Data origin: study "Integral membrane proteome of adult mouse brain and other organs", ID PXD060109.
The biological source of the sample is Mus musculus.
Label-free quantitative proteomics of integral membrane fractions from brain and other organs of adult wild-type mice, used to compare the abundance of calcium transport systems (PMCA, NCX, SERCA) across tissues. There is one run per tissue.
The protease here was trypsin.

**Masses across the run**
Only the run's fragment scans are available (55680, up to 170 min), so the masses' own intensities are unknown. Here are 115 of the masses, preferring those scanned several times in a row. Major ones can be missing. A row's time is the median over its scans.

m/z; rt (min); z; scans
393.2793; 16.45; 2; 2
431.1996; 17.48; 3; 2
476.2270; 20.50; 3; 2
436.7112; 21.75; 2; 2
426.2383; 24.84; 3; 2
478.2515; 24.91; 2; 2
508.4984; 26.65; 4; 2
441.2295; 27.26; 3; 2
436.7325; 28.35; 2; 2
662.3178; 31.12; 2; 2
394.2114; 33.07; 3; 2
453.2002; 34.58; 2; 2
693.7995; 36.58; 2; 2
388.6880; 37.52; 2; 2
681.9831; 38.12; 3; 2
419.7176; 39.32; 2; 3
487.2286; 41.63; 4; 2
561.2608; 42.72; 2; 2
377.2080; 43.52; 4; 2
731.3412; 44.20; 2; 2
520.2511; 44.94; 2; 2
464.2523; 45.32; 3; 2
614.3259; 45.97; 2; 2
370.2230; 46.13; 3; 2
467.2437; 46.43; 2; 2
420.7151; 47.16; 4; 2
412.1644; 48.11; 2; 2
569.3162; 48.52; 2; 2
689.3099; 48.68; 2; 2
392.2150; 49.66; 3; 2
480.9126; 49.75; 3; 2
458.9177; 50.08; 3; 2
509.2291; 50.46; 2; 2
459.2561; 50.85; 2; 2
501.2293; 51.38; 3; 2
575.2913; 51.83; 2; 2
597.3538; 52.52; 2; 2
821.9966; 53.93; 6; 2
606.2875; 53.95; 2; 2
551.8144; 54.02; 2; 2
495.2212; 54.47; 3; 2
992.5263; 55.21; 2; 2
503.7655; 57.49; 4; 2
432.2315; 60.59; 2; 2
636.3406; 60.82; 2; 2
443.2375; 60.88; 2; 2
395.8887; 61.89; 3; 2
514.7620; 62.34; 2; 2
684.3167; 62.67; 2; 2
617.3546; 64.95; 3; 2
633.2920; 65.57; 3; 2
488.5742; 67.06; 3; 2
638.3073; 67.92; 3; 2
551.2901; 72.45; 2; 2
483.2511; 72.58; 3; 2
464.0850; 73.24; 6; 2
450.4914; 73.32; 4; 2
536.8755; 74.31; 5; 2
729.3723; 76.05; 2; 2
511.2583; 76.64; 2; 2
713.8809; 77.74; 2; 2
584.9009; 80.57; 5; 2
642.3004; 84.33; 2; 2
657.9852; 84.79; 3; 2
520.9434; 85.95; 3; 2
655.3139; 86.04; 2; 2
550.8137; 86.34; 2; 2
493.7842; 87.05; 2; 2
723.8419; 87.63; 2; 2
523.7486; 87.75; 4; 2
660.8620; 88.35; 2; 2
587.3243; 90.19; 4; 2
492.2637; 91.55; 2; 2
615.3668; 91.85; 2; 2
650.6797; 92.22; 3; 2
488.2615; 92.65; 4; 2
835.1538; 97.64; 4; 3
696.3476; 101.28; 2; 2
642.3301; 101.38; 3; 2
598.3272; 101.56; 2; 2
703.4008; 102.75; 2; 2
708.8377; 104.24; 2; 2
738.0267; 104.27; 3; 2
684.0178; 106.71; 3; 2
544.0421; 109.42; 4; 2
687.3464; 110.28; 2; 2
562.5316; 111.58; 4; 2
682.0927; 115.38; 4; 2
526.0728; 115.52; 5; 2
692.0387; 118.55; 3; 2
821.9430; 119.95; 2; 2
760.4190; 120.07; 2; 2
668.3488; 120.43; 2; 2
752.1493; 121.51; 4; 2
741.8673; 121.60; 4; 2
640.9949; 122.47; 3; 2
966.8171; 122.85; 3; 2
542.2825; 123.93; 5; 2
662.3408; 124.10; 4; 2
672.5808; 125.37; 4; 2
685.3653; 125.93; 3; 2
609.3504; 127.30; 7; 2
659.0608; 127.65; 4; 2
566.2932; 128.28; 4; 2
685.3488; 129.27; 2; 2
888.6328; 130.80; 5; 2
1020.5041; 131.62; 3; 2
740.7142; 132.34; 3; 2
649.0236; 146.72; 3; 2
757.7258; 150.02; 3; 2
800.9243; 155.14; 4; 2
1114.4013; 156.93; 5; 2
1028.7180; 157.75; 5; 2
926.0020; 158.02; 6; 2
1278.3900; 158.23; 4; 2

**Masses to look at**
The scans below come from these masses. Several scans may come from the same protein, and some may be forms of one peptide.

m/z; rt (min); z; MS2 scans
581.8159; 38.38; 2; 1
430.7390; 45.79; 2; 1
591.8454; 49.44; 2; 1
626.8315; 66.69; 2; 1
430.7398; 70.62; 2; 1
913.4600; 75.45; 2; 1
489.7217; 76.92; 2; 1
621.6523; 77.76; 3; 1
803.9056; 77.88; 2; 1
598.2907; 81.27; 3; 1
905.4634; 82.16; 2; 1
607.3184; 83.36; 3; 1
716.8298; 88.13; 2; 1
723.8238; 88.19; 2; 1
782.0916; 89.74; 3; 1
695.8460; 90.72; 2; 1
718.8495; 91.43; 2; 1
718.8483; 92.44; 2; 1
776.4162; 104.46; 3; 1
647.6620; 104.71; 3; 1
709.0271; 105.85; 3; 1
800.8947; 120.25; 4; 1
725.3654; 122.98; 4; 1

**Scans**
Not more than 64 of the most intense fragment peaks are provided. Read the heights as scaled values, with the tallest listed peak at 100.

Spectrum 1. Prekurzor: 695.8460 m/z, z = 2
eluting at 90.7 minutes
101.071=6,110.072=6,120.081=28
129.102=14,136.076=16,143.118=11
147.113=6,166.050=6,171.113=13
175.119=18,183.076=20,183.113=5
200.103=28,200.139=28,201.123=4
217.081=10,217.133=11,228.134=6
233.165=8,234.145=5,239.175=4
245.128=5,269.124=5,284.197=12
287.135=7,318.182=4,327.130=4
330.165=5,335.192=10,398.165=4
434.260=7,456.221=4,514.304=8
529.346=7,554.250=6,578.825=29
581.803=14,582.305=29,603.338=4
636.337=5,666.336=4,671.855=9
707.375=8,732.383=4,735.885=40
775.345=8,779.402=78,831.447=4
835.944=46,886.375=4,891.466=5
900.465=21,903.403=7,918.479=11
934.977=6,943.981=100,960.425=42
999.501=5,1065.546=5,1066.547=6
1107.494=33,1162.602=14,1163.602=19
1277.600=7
Sequences that fit:
1. IGIFGQD(-h2o)EDVTSK, probability 40%
2. IGIFGQDED(-h2o)VTSK, probability 40%
3. IGIFGQDE(-h2o)DVTSK, probability 10%
Protein: Sarcoplasmic/endoplasmic reticulum calcium ATPase 2 (Atp2a2, O55143)
Interpreted peaks under the best match: 147.113 [y1] | 234.145 [y2] | 335.192 [y3] | 434.260 [y4] | 775.345 [y7] | 903.403 [y8] | 960.425 [y9] | 1107.494 [y10] | 554.250 [y10++] | 1277.600 [y12] | 171.113 [b2] | 284.197 [b3] | 129.102 [y1-H2O] | 886.375 [y8-NH3] | 143.118 [a2] | 318.182 [int(GIF)] | 101.071 [Q immonium] | 120.081 [F immonium]

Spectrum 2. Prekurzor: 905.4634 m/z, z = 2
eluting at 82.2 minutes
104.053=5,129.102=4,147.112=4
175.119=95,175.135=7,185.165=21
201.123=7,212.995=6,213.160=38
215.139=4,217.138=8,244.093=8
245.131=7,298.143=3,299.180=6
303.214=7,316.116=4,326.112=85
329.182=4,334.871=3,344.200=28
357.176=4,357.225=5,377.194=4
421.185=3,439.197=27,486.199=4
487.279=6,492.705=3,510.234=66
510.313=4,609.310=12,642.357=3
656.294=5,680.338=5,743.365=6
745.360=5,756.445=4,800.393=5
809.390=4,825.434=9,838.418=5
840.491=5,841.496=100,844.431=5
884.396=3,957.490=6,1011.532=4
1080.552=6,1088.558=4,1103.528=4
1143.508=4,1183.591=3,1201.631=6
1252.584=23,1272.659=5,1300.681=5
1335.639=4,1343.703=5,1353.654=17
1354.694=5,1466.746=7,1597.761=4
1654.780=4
Sequences that fit:
1. VIMITGDNKGTAVAIC(triox)R, probability 90%
Protein: Sarcoplasmic/endoplasmic reticulum calcium ATPase 2 (Atp2a2, O55143)
Interpreted peaks: 175.119 [y1] | 326.112 [y2] | 439.197 [y3] | 510.234 [y4] | 609.310 [y5] | 680.338 [y6] | 838.418 [y8] | 1080.552 [y10] | 1252.584 [y12] | 1353.654 [y13] | 1466.746 [y14] | 1597.761 [y15] | 213.160 [b2] | 344.200 [b3] | 844.431 [b8] | 1201.631 [b12] | 1300.681 [b13] | 421.185 [y3-H2O] | 1335.639 [y13-H2O] | 1011.532 [b10-H2O] | 1183.591 [b12-H2O] | 1354.694 [b14-NH3] | 809.390 [b16-H2O++] | 185.165 [a2] | 215.139 [int(IT)] | 217.138 [int(IM-CO)] | 245.131 [int(IM)] | 329.182 [int(GTAV)] | 104.053 [M immonium]

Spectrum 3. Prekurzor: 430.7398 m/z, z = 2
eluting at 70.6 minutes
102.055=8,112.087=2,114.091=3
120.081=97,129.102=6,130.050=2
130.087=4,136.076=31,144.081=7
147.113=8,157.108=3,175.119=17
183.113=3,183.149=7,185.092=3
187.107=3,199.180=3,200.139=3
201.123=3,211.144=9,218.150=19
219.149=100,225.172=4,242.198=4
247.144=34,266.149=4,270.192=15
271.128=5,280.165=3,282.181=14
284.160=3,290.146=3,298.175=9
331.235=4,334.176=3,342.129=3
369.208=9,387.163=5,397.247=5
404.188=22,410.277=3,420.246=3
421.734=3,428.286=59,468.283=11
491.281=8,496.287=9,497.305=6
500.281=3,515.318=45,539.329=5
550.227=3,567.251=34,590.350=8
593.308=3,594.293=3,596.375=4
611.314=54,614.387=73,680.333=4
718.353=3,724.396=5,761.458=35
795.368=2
Sequences that fit:
1. (fo)-IEVASSVK, probability 40%
2. another sequence or form, probability 60%
Protein: Sarcoplasmic/endoplasmic reticulum calcium ATPase 2 (Atp2a2, O55143), if the peptide is right
Interpreted peaks: 147.113 [y1] | 420.246 [y4] | 491.281 [y5] | 590.350 [y6] | 271.128 [b2] | 129.102 [y1-H2O] | 130.087 [y1-NH3] | 114.091 [a1] | 421.734 [prec-H2O++] | 102.055 [E immonium]

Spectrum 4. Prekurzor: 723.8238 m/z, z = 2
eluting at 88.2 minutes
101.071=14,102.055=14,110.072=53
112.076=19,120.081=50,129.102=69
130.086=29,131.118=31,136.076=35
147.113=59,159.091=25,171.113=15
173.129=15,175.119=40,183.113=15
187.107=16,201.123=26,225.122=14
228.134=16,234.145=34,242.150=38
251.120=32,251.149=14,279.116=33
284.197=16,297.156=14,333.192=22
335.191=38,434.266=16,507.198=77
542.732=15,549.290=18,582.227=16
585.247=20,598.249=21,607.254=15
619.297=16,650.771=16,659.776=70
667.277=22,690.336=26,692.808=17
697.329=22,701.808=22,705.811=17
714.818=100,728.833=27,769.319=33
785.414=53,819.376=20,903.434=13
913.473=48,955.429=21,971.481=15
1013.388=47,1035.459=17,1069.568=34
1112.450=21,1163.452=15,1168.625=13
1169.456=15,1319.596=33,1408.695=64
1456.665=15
Sequences that fit:
1. IGIFGQDEDVTSK and a calcium ion in place of two protons (+37.947 Da), position not fixed by the fragments, probability 90%
Protein: Sarcoplasmic/endoplasmic reticulum calcium ATPase 2 (Atp2a2, O55143)
Interpreted peaks: 147.113 [y1] | 234.145 [y2] | 335.191 [y3] | 434.266 [y4] | 549.290 [y5] | 1163.452 [y10] | 582.227 [y10++] | 667.277 [y12++] | 171.113 [b2] | 284.197 [b3] | 769.319 [b7] | 1013.388 [b9] | 1112.450 [b10] | 129.102 [y1-H2O] | 130.086 [y1-NH3] | 714.818 [prec-H2O++] | 101.071 [Q immonium] | 102.055 [E immonium] | 120.081 [F immonium]

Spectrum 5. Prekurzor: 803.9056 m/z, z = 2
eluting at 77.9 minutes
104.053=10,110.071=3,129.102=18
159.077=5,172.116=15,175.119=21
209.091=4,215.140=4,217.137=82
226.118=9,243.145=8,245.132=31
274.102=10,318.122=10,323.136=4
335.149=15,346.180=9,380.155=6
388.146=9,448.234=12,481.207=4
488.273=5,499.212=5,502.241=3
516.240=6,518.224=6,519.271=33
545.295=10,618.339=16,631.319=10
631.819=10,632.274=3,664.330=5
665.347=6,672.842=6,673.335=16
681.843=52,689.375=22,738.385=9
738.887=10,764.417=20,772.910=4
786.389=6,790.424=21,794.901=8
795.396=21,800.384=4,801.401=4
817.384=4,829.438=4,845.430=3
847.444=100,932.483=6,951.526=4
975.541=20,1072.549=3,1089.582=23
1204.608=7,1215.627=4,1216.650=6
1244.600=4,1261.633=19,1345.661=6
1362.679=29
Sequences that fit:
1. MITGDNKGTAVAIC(cam)R, probability 99%
Protein: Sarcoplasmic/endoplasmic reticulum calcium ATPase 2 (Atp2a2, O55143) (or a close relative)
Interpreted peaks: 175.119 [y1] | 335.149 [y2] | 448.234 [y3] | 519.271 [y4] | 618.339 [y5] | 689.375 [y6] | 790.424 [y7] | 847.444 [y8] | 975.541 [y9] | 488.273 [y9++] | 1089.582 [y10] | 545.295 [y10++] | 1204.608 [y11] | 1261.633 [y12] | 631.319 [y12++] | 1362.679 [y13] | 681.843 [y13++] | 738.385 [y14++] | 245.132 [b2] | 346.180 [b3] | 518.224 [b5] | 632.274 [b6] | 817.384 [b8] | 318.122 [y2-NH3] | 502.241 [y4-NH3] | 829.438 [y8-H2O] | 1072.549 [y10-NH3] | 1244.600 [y12-NH3] | 1345.661 [y13-NH3] | 672.842 [y13-H2O++] | 673.335 [y13-NH3++] | 217.137 [a2] | 794.901 [prec-H2O++] | 795.396 [prec-NH3++] | 159.077 [int(TG)] | 215.140 [int(IT)] | 243.145 [int(NK)] | 274.102 [int(TGD)] | 388.146 [int(TGDN)] | 104.053 [M immonium] | 631.819 [y12++ M+1] | 738.887 [y14++ M+1]

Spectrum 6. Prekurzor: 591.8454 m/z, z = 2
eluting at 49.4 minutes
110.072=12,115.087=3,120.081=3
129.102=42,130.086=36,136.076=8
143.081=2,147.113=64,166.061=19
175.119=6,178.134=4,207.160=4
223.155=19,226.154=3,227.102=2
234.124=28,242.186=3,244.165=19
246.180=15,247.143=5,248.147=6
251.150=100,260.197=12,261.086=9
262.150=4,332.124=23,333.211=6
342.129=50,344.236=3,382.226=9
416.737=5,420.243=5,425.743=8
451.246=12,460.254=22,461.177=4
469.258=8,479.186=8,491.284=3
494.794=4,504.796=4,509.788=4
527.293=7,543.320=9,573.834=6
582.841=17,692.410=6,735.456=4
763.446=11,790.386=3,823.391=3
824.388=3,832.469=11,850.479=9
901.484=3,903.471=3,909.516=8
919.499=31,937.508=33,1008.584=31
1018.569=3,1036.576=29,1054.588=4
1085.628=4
Sequences that fit:
1. PPRIEVASSVK, probability 99%
Protein: Sarcoplasmic/endoplasmic reticulum calcium ATPase 2 (Atp2a2, O55143)
Interpreted peaks: 147.113 [y1] | 246.180 [y2] | 333.211 [y3] | 420.243 [y4] | 491.284 [y5] | 832.469 [y8] | 416.737 [y8++] | 494.794 [y9++] | 1085.628 [y10] | 543.320 [y10++] | 692.410 [b6] | 763.446 [b7] | 382.226 [b7++] | 850.479 [b8] | 425.743 [b8++] | 937.508 [b9] | 469.258 [b9++] | 1036.576 [b10] | 129.102 [y1-H2O] | 130.086 [y1-NH3] | 919.499 [b9-H2O] | 460.254 [b9-H2O++] | 1018.569 [b10-H2O] | 509.788 [b10-H2O++] | 909.516 [a9] | 1008.584 [a10] | 582.841 [prec-H2O++]

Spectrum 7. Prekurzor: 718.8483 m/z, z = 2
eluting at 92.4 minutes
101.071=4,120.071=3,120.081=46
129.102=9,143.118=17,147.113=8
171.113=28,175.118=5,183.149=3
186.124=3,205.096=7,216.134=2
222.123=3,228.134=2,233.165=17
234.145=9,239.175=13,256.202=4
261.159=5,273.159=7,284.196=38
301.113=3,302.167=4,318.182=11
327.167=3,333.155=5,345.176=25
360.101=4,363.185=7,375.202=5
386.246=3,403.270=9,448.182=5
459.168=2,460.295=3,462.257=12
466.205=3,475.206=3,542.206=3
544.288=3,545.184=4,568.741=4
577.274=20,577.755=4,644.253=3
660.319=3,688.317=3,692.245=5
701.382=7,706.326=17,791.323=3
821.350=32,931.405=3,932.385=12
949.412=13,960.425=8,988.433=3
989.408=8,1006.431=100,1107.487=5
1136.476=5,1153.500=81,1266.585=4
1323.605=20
Compared with scan 4, this peptide measures about 9.95 Da lighter. The peaks in common include scan 4's b2, b3, y1 and y2. Moved by the same mass: that scan's y10 to 1153.500.
Sequences that fit:
1. IGIFGQDEDVT(fo)SK, probability 85%
2. another sequence or form, probability 15%
Protein: Sarcoplasmic/endoplasmic reticulum calcium ATPase 2 (Atp2a2, O55143)
Interpreted peaks: 147.113 [y1] | 234.145 [y2] | 363.185 [y3] | 462.257 [y4] | 706.326 [y6] | 821.350 [y7] | 949.412 [y8] | 475.206 [y8++] | 1006.431 [y9] | 1153.500 [y10] | 1266.585 [y11] | 1323.605 [y12] | 171.113 [b2] | 284.196 [b3] | 129.102 [y1-H2O] | 216.134 [y2-H2O] | 345.176 [y3-H2O] | 688.317 [y6-H2O] | 931.405 [y8-H2O] | 932.385 [y8-NH3] | 466.205 [y8-H2O++] | 989.408 [y9-NH3] | 1136.476 [y10-NH3] | 568.741 [y10-NH3++] | 143.118 [a2] | 256.202 [a3] | 205.096 [int(FG)] | 233.165 [int(IF-CO)] | 261.159 [int(IF)] | 301.113 [int(GQD)] | 318.182 [int(GIF)] | 333.155 [int(FGQ)] | 360.101 [int(DED)] | 375.202 [int(GIFG)] | 448.182 [int(FGQD)] | 459.168 [int(DEDV)] | 101.071 [Q immonium] | 120.081 [F immonium]

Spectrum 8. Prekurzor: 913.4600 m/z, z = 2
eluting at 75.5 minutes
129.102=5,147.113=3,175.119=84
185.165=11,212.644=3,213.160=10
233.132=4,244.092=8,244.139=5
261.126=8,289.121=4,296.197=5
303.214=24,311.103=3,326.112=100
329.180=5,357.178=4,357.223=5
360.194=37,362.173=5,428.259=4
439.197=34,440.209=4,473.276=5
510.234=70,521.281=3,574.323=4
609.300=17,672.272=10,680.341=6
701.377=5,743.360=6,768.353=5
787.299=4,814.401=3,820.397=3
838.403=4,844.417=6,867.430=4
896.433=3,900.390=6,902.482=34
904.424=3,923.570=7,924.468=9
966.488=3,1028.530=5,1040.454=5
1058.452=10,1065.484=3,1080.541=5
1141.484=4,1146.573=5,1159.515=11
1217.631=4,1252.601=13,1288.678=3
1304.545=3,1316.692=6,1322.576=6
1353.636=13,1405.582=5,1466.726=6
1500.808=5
Relative to scan 2, the neutral mass is about 15.99 Da heavier. Recurring here: scan 2's y4, y5, y6, y8, y10, y12, y13 and y14. Moved by the same mass: scan 2's b3 to 360.194, b12 to 1217.631, b13 to 1316.692.
Sequences that fit:
1. VIM(ox)ITGDNKGTAVAIC(triox)R, probability 90%
Protein: Sarcoplasmic/endoplasmic reticulum calcium ATPase 2 (Atp2a2, O55143)
Interpreted peaks: 175.119 [y1] | 326.112 [y2] | 439.197 [y3] | 510.234 [y4] | 609.300 [y5] | 680.341 [y6] | 838.403 [y8] | 966.488 [y9] | 1080.541 [y10] | 1252.601 [y12] | 1353.636 [y13] | 1466.726 [y14] | 213.160 [b2] | 360.194 [b3] | 473.276 [b4] | 574.323 [b5] | 1146.573 [b11] | 1217.631 [b12] | 1316.692 [b13] | 1500.808 [b15] | 820.397 [y8-H2O] | 296.197 [b3-CH4SO] | 185.165 [a2] | 233.132 [int(IM(ox)-CO)] | 261.126 [int(IM(ox))] | 329.180 [int(GTAV)] | 362.173 [int(M(ox)IT)]

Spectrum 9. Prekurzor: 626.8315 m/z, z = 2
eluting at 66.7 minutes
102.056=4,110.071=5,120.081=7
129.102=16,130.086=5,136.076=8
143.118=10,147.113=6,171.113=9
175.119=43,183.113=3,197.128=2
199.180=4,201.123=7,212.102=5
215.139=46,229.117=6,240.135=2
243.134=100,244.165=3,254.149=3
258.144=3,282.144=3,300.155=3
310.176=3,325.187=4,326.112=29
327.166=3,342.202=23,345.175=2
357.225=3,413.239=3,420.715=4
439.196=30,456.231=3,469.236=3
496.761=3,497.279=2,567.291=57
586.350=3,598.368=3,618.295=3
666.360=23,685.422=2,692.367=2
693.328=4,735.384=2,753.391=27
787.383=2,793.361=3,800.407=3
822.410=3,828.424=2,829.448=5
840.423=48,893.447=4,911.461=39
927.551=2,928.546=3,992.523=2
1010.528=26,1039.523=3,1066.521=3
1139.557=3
Sequences that fit:
1. IEVASSVKLC(triox)R, probability 90%
Protein: Sarcoplasmic/endoplasmic reticulum calcium ATPase 2 (Atp2a2, O55143)
Interpreted peaks: 175.119 [y1] | 326.112 [y2] | 439.196 [y3] | 567.291 [y4] | 666.360 [y5] | 753.391 [y6] | 840.423 [y7] | 420.715 [y7++] | 911.461 [y8] | 456.231 [y8++] | 1010.528 [y9] | 243.134 [b2] | 342.202 [b3] | 413.239 [b4] | 927.551 [b9] | 735.384 [y6-H2O] | 822.410 [y7-H2O] | 893.447 [y8-H2O] | 992.523 [y9-H2O] | 496.761 [y9-H2O++] | 215.139 [a2] | 143.118 [int(VA-CO)] | 171.113 [int(VA)] | 201.123 [int(EV-CO)] | 229.117 [int(EV)] | 240.135 [int(VAS-H2O)] | 258.144 [int(VAS)] | 282.144 [int(EVA-H2O)] | 300.155 [int(EVA)] | 345.175 [int(VASS)] | 102.056 [E immonium]

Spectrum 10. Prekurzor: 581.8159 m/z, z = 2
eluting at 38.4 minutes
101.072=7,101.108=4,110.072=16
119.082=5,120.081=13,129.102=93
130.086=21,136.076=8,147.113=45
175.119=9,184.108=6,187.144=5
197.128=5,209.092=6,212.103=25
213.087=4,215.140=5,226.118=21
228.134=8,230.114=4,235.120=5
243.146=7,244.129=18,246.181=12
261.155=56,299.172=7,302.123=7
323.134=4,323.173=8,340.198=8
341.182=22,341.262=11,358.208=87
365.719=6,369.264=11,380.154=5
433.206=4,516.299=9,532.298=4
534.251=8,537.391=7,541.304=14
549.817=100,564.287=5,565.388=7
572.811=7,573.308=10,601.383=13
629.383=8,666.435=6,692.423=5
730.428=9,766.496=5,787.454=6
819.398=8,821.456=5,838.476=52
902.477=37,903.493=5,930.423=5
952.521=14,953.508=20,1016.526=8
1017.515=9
Sequences that fit:
1. RVIM(ox)ITGDNK, probability 99%
Protein: Sarcoplasmic/endoplasmic reticulum calcium ATPase 2 (Atp2a2, O55143) (or a close relative)
Interpreted peaks: 147.113 [y1] | 261.155 [y2] | 433.206 [y4] | 534.251 [y5] | 369.264 [b3] | 516.299 [b4] | 629.383 [b5] | 730.428 [b6] | 365.719 [b6++] | 787.454 [b7] | 902.477 [b8] | 1016.526 [b9] | 129.102 [y1-H2O] | 130.086 [y1-NH3] | 243.146 [y2-H2O] | 244.129 [y2-NH3] | 565.388 [b5-CH4SO] | 666.435 [b6-CH4SO] | 838.476 [b8-CH4SO] | 952.521 [b9-CH4SO] | 341.262 [a3] | 601.383 [a5] | 549.817 [prec-CH4SO++] | 572.811 [prec-H2O++] | 573.308 [prec-NH3++] | 101.108 [K immonium]

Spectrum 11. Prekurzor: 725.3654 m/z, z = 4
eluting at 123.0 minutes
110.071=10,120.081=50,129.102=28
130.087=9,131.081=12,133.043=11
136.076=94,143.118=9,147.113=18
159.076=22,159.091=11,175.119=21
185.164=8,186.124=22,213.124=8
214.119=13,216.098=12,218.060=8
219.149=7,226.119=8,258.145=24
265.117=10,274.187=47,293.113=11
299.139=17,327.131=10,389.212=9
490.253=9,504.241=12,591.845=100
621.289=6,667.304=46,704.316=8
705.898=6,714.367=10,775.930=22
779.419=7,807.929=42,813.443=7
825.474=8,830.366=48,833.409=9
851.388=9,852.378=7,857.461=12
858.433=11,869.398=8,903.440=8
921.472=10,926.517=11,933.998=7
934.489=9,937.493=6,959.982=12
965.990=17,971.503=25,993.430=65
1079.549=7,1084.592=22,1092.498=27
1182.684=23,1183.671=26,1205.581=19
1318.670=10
Sequences that fit:
1. YETNLTFVGC(cam)VGM(ox)LDPPRIEVASSVK, probability 90%
Protein: Sarcoplasmic/endoplasmic reticulum calcium ATPase 2 (Atp2a2, O55143)
Interpreted peaks: 147.113 [y1] | 1182.684 [y11] | 591.845 [y11++] | 705.898 [y13++] | 779.419 [y14++] | 807.929 [y15++] | 857.461 [y16++] | 965.990 [y18++] | 293.113 [b2] | 621.289 [b5] | 869.398 [b7] | 129.102 [y1-H2O] | 130.087 [y1-NH3] | 775.930 [y15-CH4SO++] | 851.388 [b7-H2O] | 852.378 [b7-NH3] | 265.117 [a2] | 258.145 [int(VAS)] | 120.081 [F immonium] | 133.043 [C(cam) immonium] | 136.076 [Y immonium]

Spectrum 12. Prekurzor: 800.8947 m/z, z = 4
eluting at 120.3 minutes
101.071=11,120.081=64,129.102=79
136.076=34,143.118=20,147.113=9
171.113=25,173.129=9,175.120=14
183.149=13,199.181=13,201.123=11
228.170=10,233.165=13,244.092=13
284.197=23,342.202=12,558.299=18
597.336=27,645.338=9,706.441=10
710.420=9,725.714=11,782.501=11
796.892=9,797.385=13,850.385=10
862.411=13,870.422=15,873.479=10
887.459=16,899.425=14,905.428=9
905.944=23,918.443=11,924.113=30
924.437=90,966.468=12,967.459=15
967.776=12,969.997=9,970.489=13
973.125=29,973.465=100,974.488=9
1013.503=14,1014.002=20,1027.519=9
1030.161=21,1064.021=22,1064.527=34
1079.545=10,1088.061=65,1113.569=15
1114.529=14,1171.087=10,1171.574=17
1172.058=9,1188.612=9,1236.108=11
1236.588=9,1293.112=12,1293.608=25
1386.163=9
Sequences that fit:
1. IGIFGQDEDVTSKAFTGREFDELSPSAQR, probability 99%
Protein: Sarcoplasmic/endoplasmic reticulum calcium ATPase 2 (Atp2a2, O55143)
Interpreted peaks: 175.120 [y1] | 558.299 [y5] | 645.338 [y6] | 887.459 [y8] | 796.892 [y14++] | 870.422 [y15++] | 905.944 [y16++] | 969.997 [y17++] | 1013.503 [y18++] | 1064.021 [y19++] | 1113.569 [y20++] | 1171.087 [y21++] | 1293.112 [y23++] | 862.411 [y23+++] | 924.113 [y25+++] | 973.125 [y26+++] | 171.113 [b2] | 284.197 [b3] | 143.118 [a2] | 101.071 [Q immonium] | 120.081 [F immonium] | 1014.002 [y18++ M+1] | 1064.527 [y19++ M+1] | 1293.608 [y23++ M+1]

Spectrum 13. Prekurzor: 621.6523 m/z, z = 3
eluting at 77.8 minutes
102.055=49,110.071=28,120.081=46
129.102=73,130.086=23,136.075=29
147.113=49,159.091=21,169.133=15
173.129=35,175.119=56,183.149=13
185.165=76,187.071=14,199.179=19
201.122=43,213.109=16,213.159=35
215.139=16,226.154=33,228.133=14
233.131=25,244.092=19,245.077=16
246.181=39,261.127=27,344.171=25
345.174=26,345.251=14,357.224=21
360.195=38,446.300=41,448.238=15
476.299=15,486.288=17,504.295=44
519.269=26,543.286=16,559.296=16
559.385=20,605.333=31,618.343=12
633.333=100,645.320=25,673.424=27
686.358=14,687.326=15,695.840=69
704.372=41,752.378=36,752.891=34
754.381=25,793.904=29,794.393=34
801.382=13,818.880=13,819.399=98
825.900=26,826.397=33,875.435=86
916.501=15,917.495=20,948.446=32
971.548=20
Relative to scan 8, this peptide measures about 37.03 Da heavier. Shared peaks include that scan's b2, b3 and y1. Moved by the same mass: scan 8's y8 to 875.435.
Sequences that fit:
1. VIM(ox)ITGDNKGT(fo)AVAIC(cam)R, probability 85%
2. another sequence or form, probability 15%
Protein: Sarcoplasmic/endoplasmic reticulum calcium ATPase 2 (Atp2a2, O55143)
Interpreted peaks: 175.119 [y1] | 448.238 [y3] | 519.269 [y4] | 618.343 [y5] | 875.435 [y8] | 559.296 [y10++] | 645.320 [y12++] | 695.840 [y13++] | 752.378 [y14++] | 825.900 [y15++] | 213.159 [b2] | 360.195 [b3] | 801.382 [y7-NH3] | 687.326 [y13-NH3++] | 793.904 [y15-CH4SO++] | 185.165 [a2] | 826.397 [y15++ M+1]

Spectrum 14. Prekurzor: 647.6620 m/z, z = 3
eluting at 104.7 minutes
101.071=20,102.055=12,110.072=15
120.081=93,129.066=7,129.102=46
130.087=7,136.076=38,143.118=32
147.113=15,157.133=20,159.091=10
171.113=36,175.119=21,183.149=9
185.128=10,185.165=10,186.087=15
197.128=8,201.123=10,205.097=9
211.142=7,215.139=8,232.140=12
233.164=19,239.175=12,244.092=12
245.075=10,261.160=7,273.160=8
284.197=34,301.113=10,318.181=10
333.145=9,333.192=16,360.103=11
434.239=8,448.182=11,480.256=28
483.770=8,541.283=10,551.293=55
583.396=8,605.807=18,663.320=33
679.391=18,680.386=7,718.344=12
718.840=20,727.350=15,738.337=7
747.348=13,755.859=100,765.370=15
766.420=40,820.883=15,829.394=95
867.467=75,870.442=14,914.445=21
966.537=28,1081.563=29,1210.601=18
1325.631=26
Relative to scan 12, the neutral mass is about 1259.59 Da lighter. Shared peaks include scan 12's b2, b3 and y1. Shifted by that mass, divided by the ion's charge: scan 12's y19++ to 434.239 (y8++ here), y20++ to 483.770 (y9++ here), y21++ to 541.283 (y10++ here), y23++ to 663.320 (y12++ here).
Sequences that fit:
1. IGIFGQDEDVTSKAFTGR, probability 99%
Protein: Sarcoplasmic/endoplasmic reticulum calcium ATPase 2 (Atp2a2, O55143)
Interpreted peaks: 175.119 [y1] | 232.140 [y2] | 333.192 [y3] | 480.256 [y4] | 551.293 [y5] | 679.391 [y6] | 766.420 [y7] | 867.467 [y8] | 434.239 [y8++] | 966.537 [y9] | 483.770 [y9++] | 1081.563 [y10] | 541.283 [y10++] | 1210.601 [y11] | 605.807 [y11++] | 1325.631 [y12] | 663.320 [y12++] | 727.350 [y13++] | 755.859 [y14++] | 829.394 [y15++] | 914.445 [y17++] | 171.113 [b2] | 284.197 [b3] | 718.344 [y13-H2O++] | 718.840 [y13-NH3++] | 747.348 [y14-NH3++] | 820.883 [y15-NH3++] | 143.118 [a2] | 186.087 [int(GQ)] | 201.123 [int(VT)] | 205.097 [int(FG)] | 233.164 [int(IF-CO)] | 244.092 [int(QD)] | 245.075 [int(DE)] | 261.160 [int(IF)] | 301.113 [int(GQD)] | 318.181 [int(GIF)] | 360.103 [int(DED)] | 448.182 [int(FGQD)] | 101.071 [Q immonium] | 102.055 [E immonium] | 120.081 [F immonium]

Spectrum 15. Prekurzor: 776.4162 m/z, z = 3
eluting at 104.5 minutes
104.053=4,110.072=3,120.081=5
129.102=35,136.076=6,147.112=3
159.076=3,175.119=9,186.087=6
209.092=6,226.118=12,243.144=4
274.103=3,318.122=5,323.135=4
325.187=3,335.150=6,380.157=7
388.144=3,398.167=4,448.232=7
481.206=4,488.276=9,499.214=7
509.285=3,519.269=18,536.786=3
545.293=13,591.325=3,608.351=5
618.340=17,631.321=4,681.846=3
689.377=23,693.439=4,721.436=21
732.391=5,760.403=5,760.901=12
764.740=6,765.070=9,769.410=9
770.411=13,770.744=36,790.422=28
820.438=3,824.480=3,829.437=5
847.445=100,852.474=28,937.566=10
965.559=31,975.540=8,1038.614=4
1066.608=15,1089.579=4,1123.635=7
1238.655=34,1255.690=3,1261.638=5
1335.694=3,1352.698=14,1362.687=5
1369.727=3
Relative to scan 5, this peptide measures about 720.43 Da heavier. The peaks in common include scan 5's y9, y9++, y10, y10++, y12, y12++, y13 and y13++. Moved by the same mass: that scan's b2 to 965.559 (b9 here), b3 to 1066.608 (b10 here), b5 to 1238.655 (b12 here), b6 to 1352.698 (b13 here).
Sequences that fit:
1. (pyro)-QAGIRVIMITGDNKGTAVAIC(cam)R, probability 99%
Protein: Sarcoplasmic/endoplasmic reticulum calcium ATPase 2 (Atp2a2, O55143)
Interpreted peaks: 175.119 [y1] | 335.150 [y2] | 448.232 [y3] | 519.269 [y4] | 618.340 [y5] | 689.377 [y6] | 790.422 [y7] | 847.445 [y8] | 975.540 [y9] | 488.276 [y9++] | 1089.579 [y10] | 545.293 [y10++] | 1261.638 [y12] | 631.321 [y12++] | 1362.687 [y13] | 681.846 [y13++] | 509.285 [b5] | 608.351 [b6] | 721.436 [b7] | 852.474 [b8] | 965.559 [b9] | 1066.608 [b10] | 1123.635 [b11] | 1238.655 [b12] | 1352.698 [b13] | 769.410 [b15++] | 318.122 [y2-NH3] | 829.437 [y8-H2O] | 536.786 [y10-NH3++] | 591.325 [b6-NH3] | 732.391 [b14-NH3++] | 760.403 [b15-H2O++] | 760.901 [b15-NH3++] | 693.439 [a7] | 824.480 [a8] | 937.566 [a9] | 1038.614 [a10] | 770.411 [prec-H2O+++] | 770.744 [prec-NH3+++] | 159.076 [int(TG)] | 243.144 [int(NK)] | 274.103 [int(TGD)] | 388.144 [int(TGDN)] | 104.053 [M immonium]

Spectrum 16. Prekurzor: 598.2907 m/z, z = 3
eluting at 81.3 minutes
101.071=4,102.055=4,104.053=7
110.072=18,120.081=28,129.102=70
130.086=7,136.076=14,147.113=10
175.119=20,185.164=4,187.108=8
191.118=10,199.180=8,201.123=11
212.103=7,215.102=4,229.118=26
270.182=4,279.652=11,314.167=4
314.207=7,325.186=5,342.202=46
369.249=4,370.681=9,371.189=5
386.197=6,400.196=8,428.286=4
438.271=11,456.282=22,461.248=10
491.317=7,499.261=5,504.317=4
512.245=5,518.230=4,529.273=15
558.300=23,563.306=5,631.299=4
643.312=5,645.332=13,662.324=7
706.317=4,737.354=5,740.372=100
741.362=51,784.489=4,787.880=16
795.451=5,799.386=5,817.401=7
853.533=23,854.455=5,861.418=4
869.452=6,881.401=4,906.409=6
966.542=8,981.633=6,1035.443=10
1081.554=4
Against scan 12, this peptide measures about 1407.70 Da lighter. Recurring here: that scan's y1, y5 and y6.
Sequences that fit:
1. AFTGREFD(-h2o)ELSPSAQR, probability 80%
2. AFTGREFDE(-h2o)LSPSAQR, probability 5%
3. another sequence or form, probability 15%
Protein: Sarcoplasmic/endoplasmic reticulum calcium ATPase 2 (Atp2a2, O55143)
Interpreted peaks under the best match: 175.119 [y1] | 461.248 [y4] | 558.300 [y5] | 279.652 [y5++] | 645.332 [y6] | 737.354 [y13++] | 787.880 [y14++] | 861.418 [y15++] | 662.324 [b6] | 906.409 [b8] | 1035.443 [b9] | 518.230 [b9++] | 314.167 [y6-H2O++] | 869.452 [y8-H2O] | 191.118 [a2] | 101.071 [Q immonium] | 102.055 [E immonium] | 120.081 [F immonium]

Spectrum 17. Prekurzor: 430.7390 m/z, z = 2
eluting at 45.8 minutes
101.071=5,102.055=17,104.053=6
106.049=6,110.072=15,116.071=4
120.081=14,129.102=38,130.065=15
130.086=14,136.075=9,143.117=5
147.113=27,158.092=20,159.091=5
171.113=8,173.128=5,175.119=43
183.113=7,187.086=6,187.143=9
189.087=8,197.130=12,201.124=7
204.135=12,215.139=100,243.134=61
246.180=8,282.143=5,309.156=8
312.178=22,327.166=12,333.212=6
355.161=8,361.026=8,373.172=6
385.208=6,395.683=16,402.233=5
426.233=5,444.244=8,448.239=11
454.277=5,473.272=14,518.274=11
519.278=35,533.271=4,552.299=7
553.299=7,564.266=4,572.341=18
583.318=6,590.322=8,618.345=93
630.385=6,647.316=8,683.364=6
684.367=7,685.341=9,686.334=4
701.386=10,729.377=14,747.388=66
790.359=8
Relative to scan 6, this peptide measures about 322.21 Da lighter. Recurring here: scan 6's y1, y2 and y3.
Sequences that fit:
1. IEVAS(fo)SVK, probability 80%
2. IEVASS(fo)VK, probability 10%
Protein: Sarcoplasmic/endoplasmic reticulum calcium ATPase 2 (Atp2a2, O55143)
Interpreted peaks under the best match: 147.113 [y1] | 246.180 [y2] | 333.212 [y3] | 448.239 [y4] | 519.278 [y5] | 618.345 [y6] | 747.388 [y7] | 243.134 [b2] | 129.102 [y1-H2O] | 130.086 [y1-NH3] | 729.377 [y7-H2O] | 215.139 [a2] | 143.117 [int(VA-CO)] | 171.113 [int(VA)] | 373.172 [int(VAS(fo)S)] | 102.055 [E immonium]

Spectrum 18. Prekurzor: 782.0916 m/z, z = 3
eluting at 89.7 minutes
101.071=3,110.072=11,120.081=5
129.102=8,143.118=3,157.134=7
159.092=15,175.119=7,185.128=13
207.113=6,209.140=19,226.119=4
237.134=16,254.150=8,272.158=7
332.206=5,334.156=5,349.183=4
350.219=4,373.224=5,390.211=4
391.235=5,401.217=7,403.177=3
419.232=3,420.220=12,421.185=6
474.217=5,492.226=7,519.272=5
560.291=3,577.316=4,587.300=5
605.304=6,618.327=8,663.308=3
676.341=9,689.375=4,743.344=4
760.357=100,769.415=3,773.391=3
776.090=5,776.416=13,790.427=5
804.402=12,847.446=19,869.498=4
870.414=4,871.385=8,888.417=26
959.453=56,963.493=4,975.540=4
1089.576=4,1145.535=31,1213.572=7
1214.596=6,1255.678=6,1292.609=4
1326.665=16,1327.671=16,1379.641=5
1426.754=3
Against scan 15, the neutral mass is about 17.03 Da heavier. Recurring here: scan 15's y1, y4, y5, y6, y7, y8, y9 and y10. Moved by the same mass: scan 15's b8 to 869.498, b12 to 1255.678.
Sequences that fit:
1. QAGIRVIMITGDNKGTAVAIC(cam)R, probability 90%
Protein: Sarcoplasmic/endoplasmic reticulum calcium ATPase 2 (Atp2a2, O55143)
Interpreted peaks: 175.119 [y1] | 519.272 [y4] | 618.327 [y5] | 689.375 [y6] | 790.427 [y7] | 847.446 [y8] | 975.540 [y9] | 1089.576 [y10] | 869.498 [b8] | 1255.678 [b12] | 773.391 [y7-NH3] | 769.415 [b15-NH3++] | 101.071 [a1] | 776.090 [prec-H2O+++] | 776.416 [prec-NH3+++]
Probable second peptide in the scan: LASFWAQPQDASSR (2+, m/z 782.38): 185.128 [b2] | 272.158 [b3] | 349.183 [y3] | 420.220 [y4] | 605.304 [b5] | 663.308 [y6] | 676.341 [b6] | 760.357 [y7] | 804.402 [b7] | 888.417 [y8] | 959.453 [y9] | 1145.535 [y10] | 1379.641 [y12]

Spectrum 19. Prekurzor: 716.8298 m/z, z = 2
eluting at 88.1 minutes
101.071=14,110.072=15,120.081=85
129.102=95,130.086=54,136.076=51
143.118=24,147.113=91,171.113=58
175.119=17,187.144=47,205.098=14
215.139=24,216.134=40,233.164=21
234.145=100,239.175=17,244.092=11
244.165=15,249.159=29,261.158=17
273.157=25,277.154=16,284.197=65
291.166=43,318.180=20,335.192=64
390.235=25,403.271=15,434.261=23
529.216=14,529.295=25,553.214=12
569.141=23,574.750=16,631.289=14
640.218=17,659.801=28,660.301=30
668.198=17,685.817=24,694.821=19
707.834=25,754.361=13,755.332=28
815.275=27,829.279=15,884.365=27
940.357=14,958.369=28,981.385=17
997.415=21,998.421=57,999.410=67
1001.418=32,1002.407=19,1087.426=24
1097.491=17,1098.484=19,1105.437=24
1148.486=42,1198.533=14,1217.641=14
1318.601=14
Against scan 7, this peptide measures about 4.04 Da lighter. Shared peaks include that scan's b2, b3, y1 and y2. Moved by the same mass: that scan's y9 to 1002.407.
Sequences that fit:
1. IGIFGQDEDVTSK + an aluminium ion in place of three protons (+23.958 Da) (site open), probability 90%
Protein: Sarcoplasmic/endoplasmic reticulum calcium ATPase 2 (Atp2a2, O55143)
Interpreted peaks: 147.113 [y1] | 234.145 [y2] | 335.192 [y3] | 434.261 [y4] | 1002.407 [y9] | 171.113 [b2] | 284.197 [b3] | 755.332 [b7] | 884.365 [b8] | 999.410 [b9] | 129.102 [y1-H2O] | 130.086 [y1-NH3] | 216.134 [y2-H2O] | 981.385 [b9-H2O] | 143.118 [a2] | 707.834 [prec-H2O++] | 205.098 [int(FG)] | 233.164 [int(IF-CO)] | 261.158 [int(IF)] | 318.180 [int(GIF)] | 101.071 [Q immonium] | 120.081 [F immonium]

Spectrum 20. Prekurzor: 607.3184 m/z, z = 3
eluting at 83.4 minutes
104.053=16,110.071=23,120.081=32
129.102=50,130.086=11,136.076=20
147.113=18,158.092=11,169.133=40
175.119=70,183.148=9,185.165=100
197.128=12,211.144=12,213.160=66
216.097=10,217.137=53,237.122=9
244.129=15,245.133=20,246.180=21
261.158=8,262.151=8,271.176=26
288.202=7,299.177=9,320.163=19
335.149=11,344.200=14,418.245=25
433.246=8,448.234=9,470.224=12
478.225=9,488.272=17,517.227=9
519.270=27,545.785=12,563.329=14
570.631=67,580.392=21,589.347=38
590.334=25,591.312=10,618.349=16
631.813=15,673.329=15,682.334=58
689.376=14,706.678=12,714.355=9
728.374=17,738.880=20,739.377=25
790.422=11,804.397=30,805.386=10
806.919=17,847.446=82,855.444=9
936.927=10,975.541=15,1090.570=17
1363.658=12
Against scan 2, this peptide measures about 10.02 Da heavier. Recurring here: that scan's b2, b3 and y1. Moved by the same mass: that scan's y10 to 1090.570, y13 to 1363.658.
Sequences that fit:
1. VIMITGDN(deam)KGTAVAIC(cam)R, probability 99%
Protein: Sarcoplasmic/endoplasmic reticulum calcium ATPase 2 (Atp2a2, O55143)
Interpreted peaks: 175.119 [y1] | 335.149 [y2] | 448.234 [y3] | 519.270 [y4] | 689.376 [y6] | 790.422 [y7] | 847.446 [y8] | 975.541 [y9] | 488.272 [y9++] | 1090.570 [y10] | 545.785 [y10++] | 631.813 [y12++] | 1363.658 [y13] | 682.334 [y13++] | 738.880 [y14++] | 804.397 [y15++] | 213.160 [b2] | 344.200 [b3] | 158.092 [y1-NH3] | 673.329 [y13-H2O++] | 185.165 [a2] | 217.137 [int(IM-CO)] | 244.129 [int(N(deam)K)] | 245.133 [int(IM)] | 104.053 [M immonium] | 739.377 [y14++ M+1]

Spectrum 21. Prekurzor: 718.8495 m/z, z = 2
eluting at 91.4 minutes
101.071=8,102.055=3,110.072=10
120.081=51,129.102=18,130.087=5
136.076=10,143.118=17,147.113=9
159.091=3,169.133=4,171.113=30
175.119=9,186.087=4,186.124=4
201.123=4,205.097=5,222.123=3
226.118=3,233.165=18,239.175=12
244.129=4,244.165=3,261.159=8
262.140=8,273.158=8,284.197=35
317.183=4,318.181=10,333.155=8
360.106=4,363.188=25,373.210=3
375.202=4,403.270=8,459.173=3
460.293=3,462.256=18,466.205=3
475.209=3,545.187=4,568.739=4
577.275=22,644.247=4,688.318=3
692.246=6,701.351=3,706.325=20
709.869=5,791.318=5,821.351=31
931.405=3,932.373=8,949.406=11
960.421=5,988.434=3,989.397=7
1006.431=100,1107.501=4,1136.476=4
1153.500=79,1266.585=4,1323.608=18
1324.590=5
The same precursor as scan 7. A modification may sit on another residue here, which would move the fragments between the two sites. Shared peaks include that scan's y6, y7, y8, y8++, y9, y10, y11 and y12.
Sequences that fit:
1. IGIFGQDEDVTS(fo)K, probability 90%
Protein: Sarcoplasmic/endoplasmic reticulum calcium ATPase 2 (Atp2a2, O55143)
Interpreted peaks: 147.113 [y1] | 262.140 [y2] | 363.188 [y3] | 462.256 [y4] | 706.325 [y6] | 821.351 [y7] | 949.406 [y8] | 475.209 [y8++] | 1006.431 [y9] | 1153.500 [y10] | 1266.585 [y11] | 1323.608 [y12] | 171.113 [b2] | 284.197 [b3] | 129.102 [y1-H2O] | 130.087 [y1-NH3] | 244.129 [y2-H2O] | 688.318 [y6-H2O] | 931.405 [y8-H2O] | 466.205 [y8-H2O++] | 989.397 [y9-NH3] | 1136.476 [y10-NH3] | 568.739 [y10-NH3++] | 143.118 [a2] | 186.087 [int(GQ)] | 201.123 [int(VT)] | 205.097 [int(FG)] | 233.165 [int(IF-CO)] | 261.159 [int(IF)] | 318.181 [int(GIF)] | 333.155 [int(FGQ)] | 360.106 [int(DED)] | 375.202 [int(GIFG)] | 459.173 [int(DEDV)] | 101.071 [Q immonium] | 102.055 [E immonium] | 120.081 [F immonium]

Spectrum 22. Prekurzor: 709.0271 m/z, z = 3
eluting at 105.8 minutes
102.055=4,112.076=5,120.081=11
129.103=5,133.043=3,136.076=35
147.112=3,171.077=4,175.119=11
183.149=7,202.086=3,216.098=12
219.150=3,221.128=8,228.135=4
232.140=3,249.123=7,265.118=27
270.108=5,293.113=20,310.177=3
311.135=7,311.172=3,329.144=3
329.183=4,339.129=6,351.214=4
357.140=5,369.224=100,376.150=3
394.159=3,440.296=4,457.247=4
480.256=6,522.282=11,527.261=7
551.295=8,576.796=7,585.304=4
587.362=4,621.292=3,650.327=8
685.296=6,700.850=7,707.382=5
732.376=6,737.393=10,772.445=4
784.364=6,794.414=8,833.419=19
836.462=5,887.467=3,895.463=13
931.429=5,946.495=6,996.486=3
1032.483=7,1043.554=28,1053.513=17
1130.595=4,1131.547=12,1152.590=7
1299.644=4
Relative to scan 14, the neutral mass is about 184.10 Da heavier. Recurring here: that scan's y1, y2, y4 and y5.
Sequences that fit:
1. RIGIFGQDEDVTSK(fo)AFTGR, probability 85%
2. RIGIFGQDEDVTS(fo)KAFTGR, probability 5%
Protein: Sarcoplasmic/endoplasmic reticulum calcium ATPase 2 (Atp2a2, O55143)
Interpreted peaks under the best match: 175.119 [y1] | 232.140 [y2] | 480.256 [y4] | 551.295 [y5] | 707.382 [y6] | 794.414 [y7] | 895.463 [y8] | 440.296 [b4] | 587.362 [b5] | 772.445 [b7] | 887.467 [b8] | 1131.547 [b10] | 700.850 [b13-H2O++] | 102.055 [E immonium] | 120.081 [F immonium]

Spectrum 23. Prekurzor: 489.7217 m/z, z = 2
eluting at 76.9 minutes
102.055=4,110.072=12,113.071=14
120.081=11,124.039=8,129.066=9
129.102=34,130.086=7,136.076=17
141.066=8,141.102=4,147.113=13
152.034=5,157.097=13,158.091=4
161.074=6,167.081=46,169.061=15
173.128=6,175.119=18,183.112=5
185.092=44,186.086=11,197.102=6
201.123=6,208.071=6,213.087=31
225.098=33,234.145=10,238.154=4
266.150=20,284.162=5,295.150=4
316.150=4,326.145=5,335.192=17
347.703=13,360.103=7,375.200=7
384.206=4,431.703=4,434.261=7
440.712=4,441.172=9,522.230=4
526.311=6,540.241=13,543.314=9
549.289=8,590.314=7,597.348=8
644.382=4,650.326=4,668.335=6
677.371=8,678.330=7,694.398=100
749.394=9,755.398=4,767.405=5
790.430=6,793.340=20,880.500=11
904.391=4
Against scan 19, the neutral mass is about 454.22 Da lighter. Recurring here: that scan's y1, y2, y3 and y4.
Sequences that fit:
1. GQDEDVTSK, probability 90%
Protein: Sarcoplasmic/endoplasmic reticulum calcium ATPase 2 (Atp2a2, O55143)
Interpreted peaks: 147.113 [y1] | 234.145 [y2] | 335.192 [y3] | 434.261 [y4] | 549.289 [y5] | 678.330 [y6] | 186.086 [b2] | 129.102 [y1-H2O] | 130.086 [y1-NH3] | 904.391 [y8-NH3] | 169.061 [b2-NH3] | 158.091 [a2] | 102.055 [E immonium]

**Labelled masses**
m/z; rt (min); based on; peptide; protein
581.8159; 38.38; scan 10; RVIM(ox)ITGDNK; Atp2a2 (or a close relative)
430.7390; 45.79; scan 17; IEVAS(fo)SVK (site uncertain); Atp2a2
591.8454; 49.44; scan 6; PPRIEVASSVK; Atp2a2
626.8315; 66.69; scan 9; IEVASSVKLC(triox)R; Atp2a2
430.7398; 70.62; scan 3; (fo)-IEVASSVK (only a guess); Atp2a2, if the peptide is right
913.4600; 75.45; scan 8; VIM(ox)ITGDNKGTAVAIC(triox)R; Atp2a2
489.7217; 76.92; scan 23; GQDEDVTSK; Atp2a2
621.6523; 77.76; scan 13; VIM(ox)ITGDNKGT(fo)AVAIC(cam)R; Atp2a2
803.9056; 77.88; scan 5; MITGDNKGTAVAIC(cam)R; Atp2a2 (or a close relative)
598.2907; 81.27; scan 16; AFTGREFD(-h2o)ELSPSAQR (site uncertain); Atp2a2
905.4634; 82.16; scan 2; VIMITGDNKGTAVAIC(triox)R; Atp2a2
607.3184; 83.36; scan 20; VIMITGDN(deam)KGTAVAIC(cam)R; Atp2a2
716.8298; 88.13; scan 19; IGIFGQDEDVTSK + an aluminium ion in place of three protons (+23.958 Da) (site open); Atp2a2
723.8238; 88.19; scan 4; IGIFGQDEDVTSK and a calcium ion in place of two protons (+37.947 Da), position not fixed by the fragments; Atp2a2
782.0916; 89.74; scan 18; QAGIRVIMITGDNKGTAVAIC(cam)R; Atp2a2
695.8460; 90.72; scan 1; IGIFGQD(-h2o)EDVTSK (site uncertain); Atp2a2
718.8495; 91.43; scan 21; IGIFGQDEDVTS(fo)K; Atp2a2
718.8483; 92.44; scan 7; IGIFGQDEDVT(fo)SK; Atp2a2
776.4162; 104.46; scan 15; (pyro)-QAGIRVIMITGDNKGTAVAIC(cam)R; Atp2a2
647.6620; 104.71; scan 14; IGIFGQDEDVTSKAFTGR; Atp2a2
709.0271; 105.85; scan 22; RIGIFGQDEDVTSK(fo)AFTGR (site uncertain); Atp2a2
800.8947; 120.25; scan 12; IGIFGQDEDVTSKAFTGREFDELSPSAQR; Atp2a2
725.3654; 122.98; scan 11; YETNLTFVGC(cam)VGM(ox)LDPPRIEVASSVK; Atp2a2

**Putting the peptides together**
- Scans 1, 2, 4, 5, 6, 7, 8, 9, 10, 11, 12, 13, 14, 15, 16, 17, 18, 19, 20, 21, 22 and 23: 14 peptides of Sarcoplasmic/endoplasmic reticulum calcium ATPase 2 (Atp2a2, O55143). These scans cover residues 586-666 of its 1044 residues. 2 of the peptides could also come from a close relative. Scan 3 may belong here too.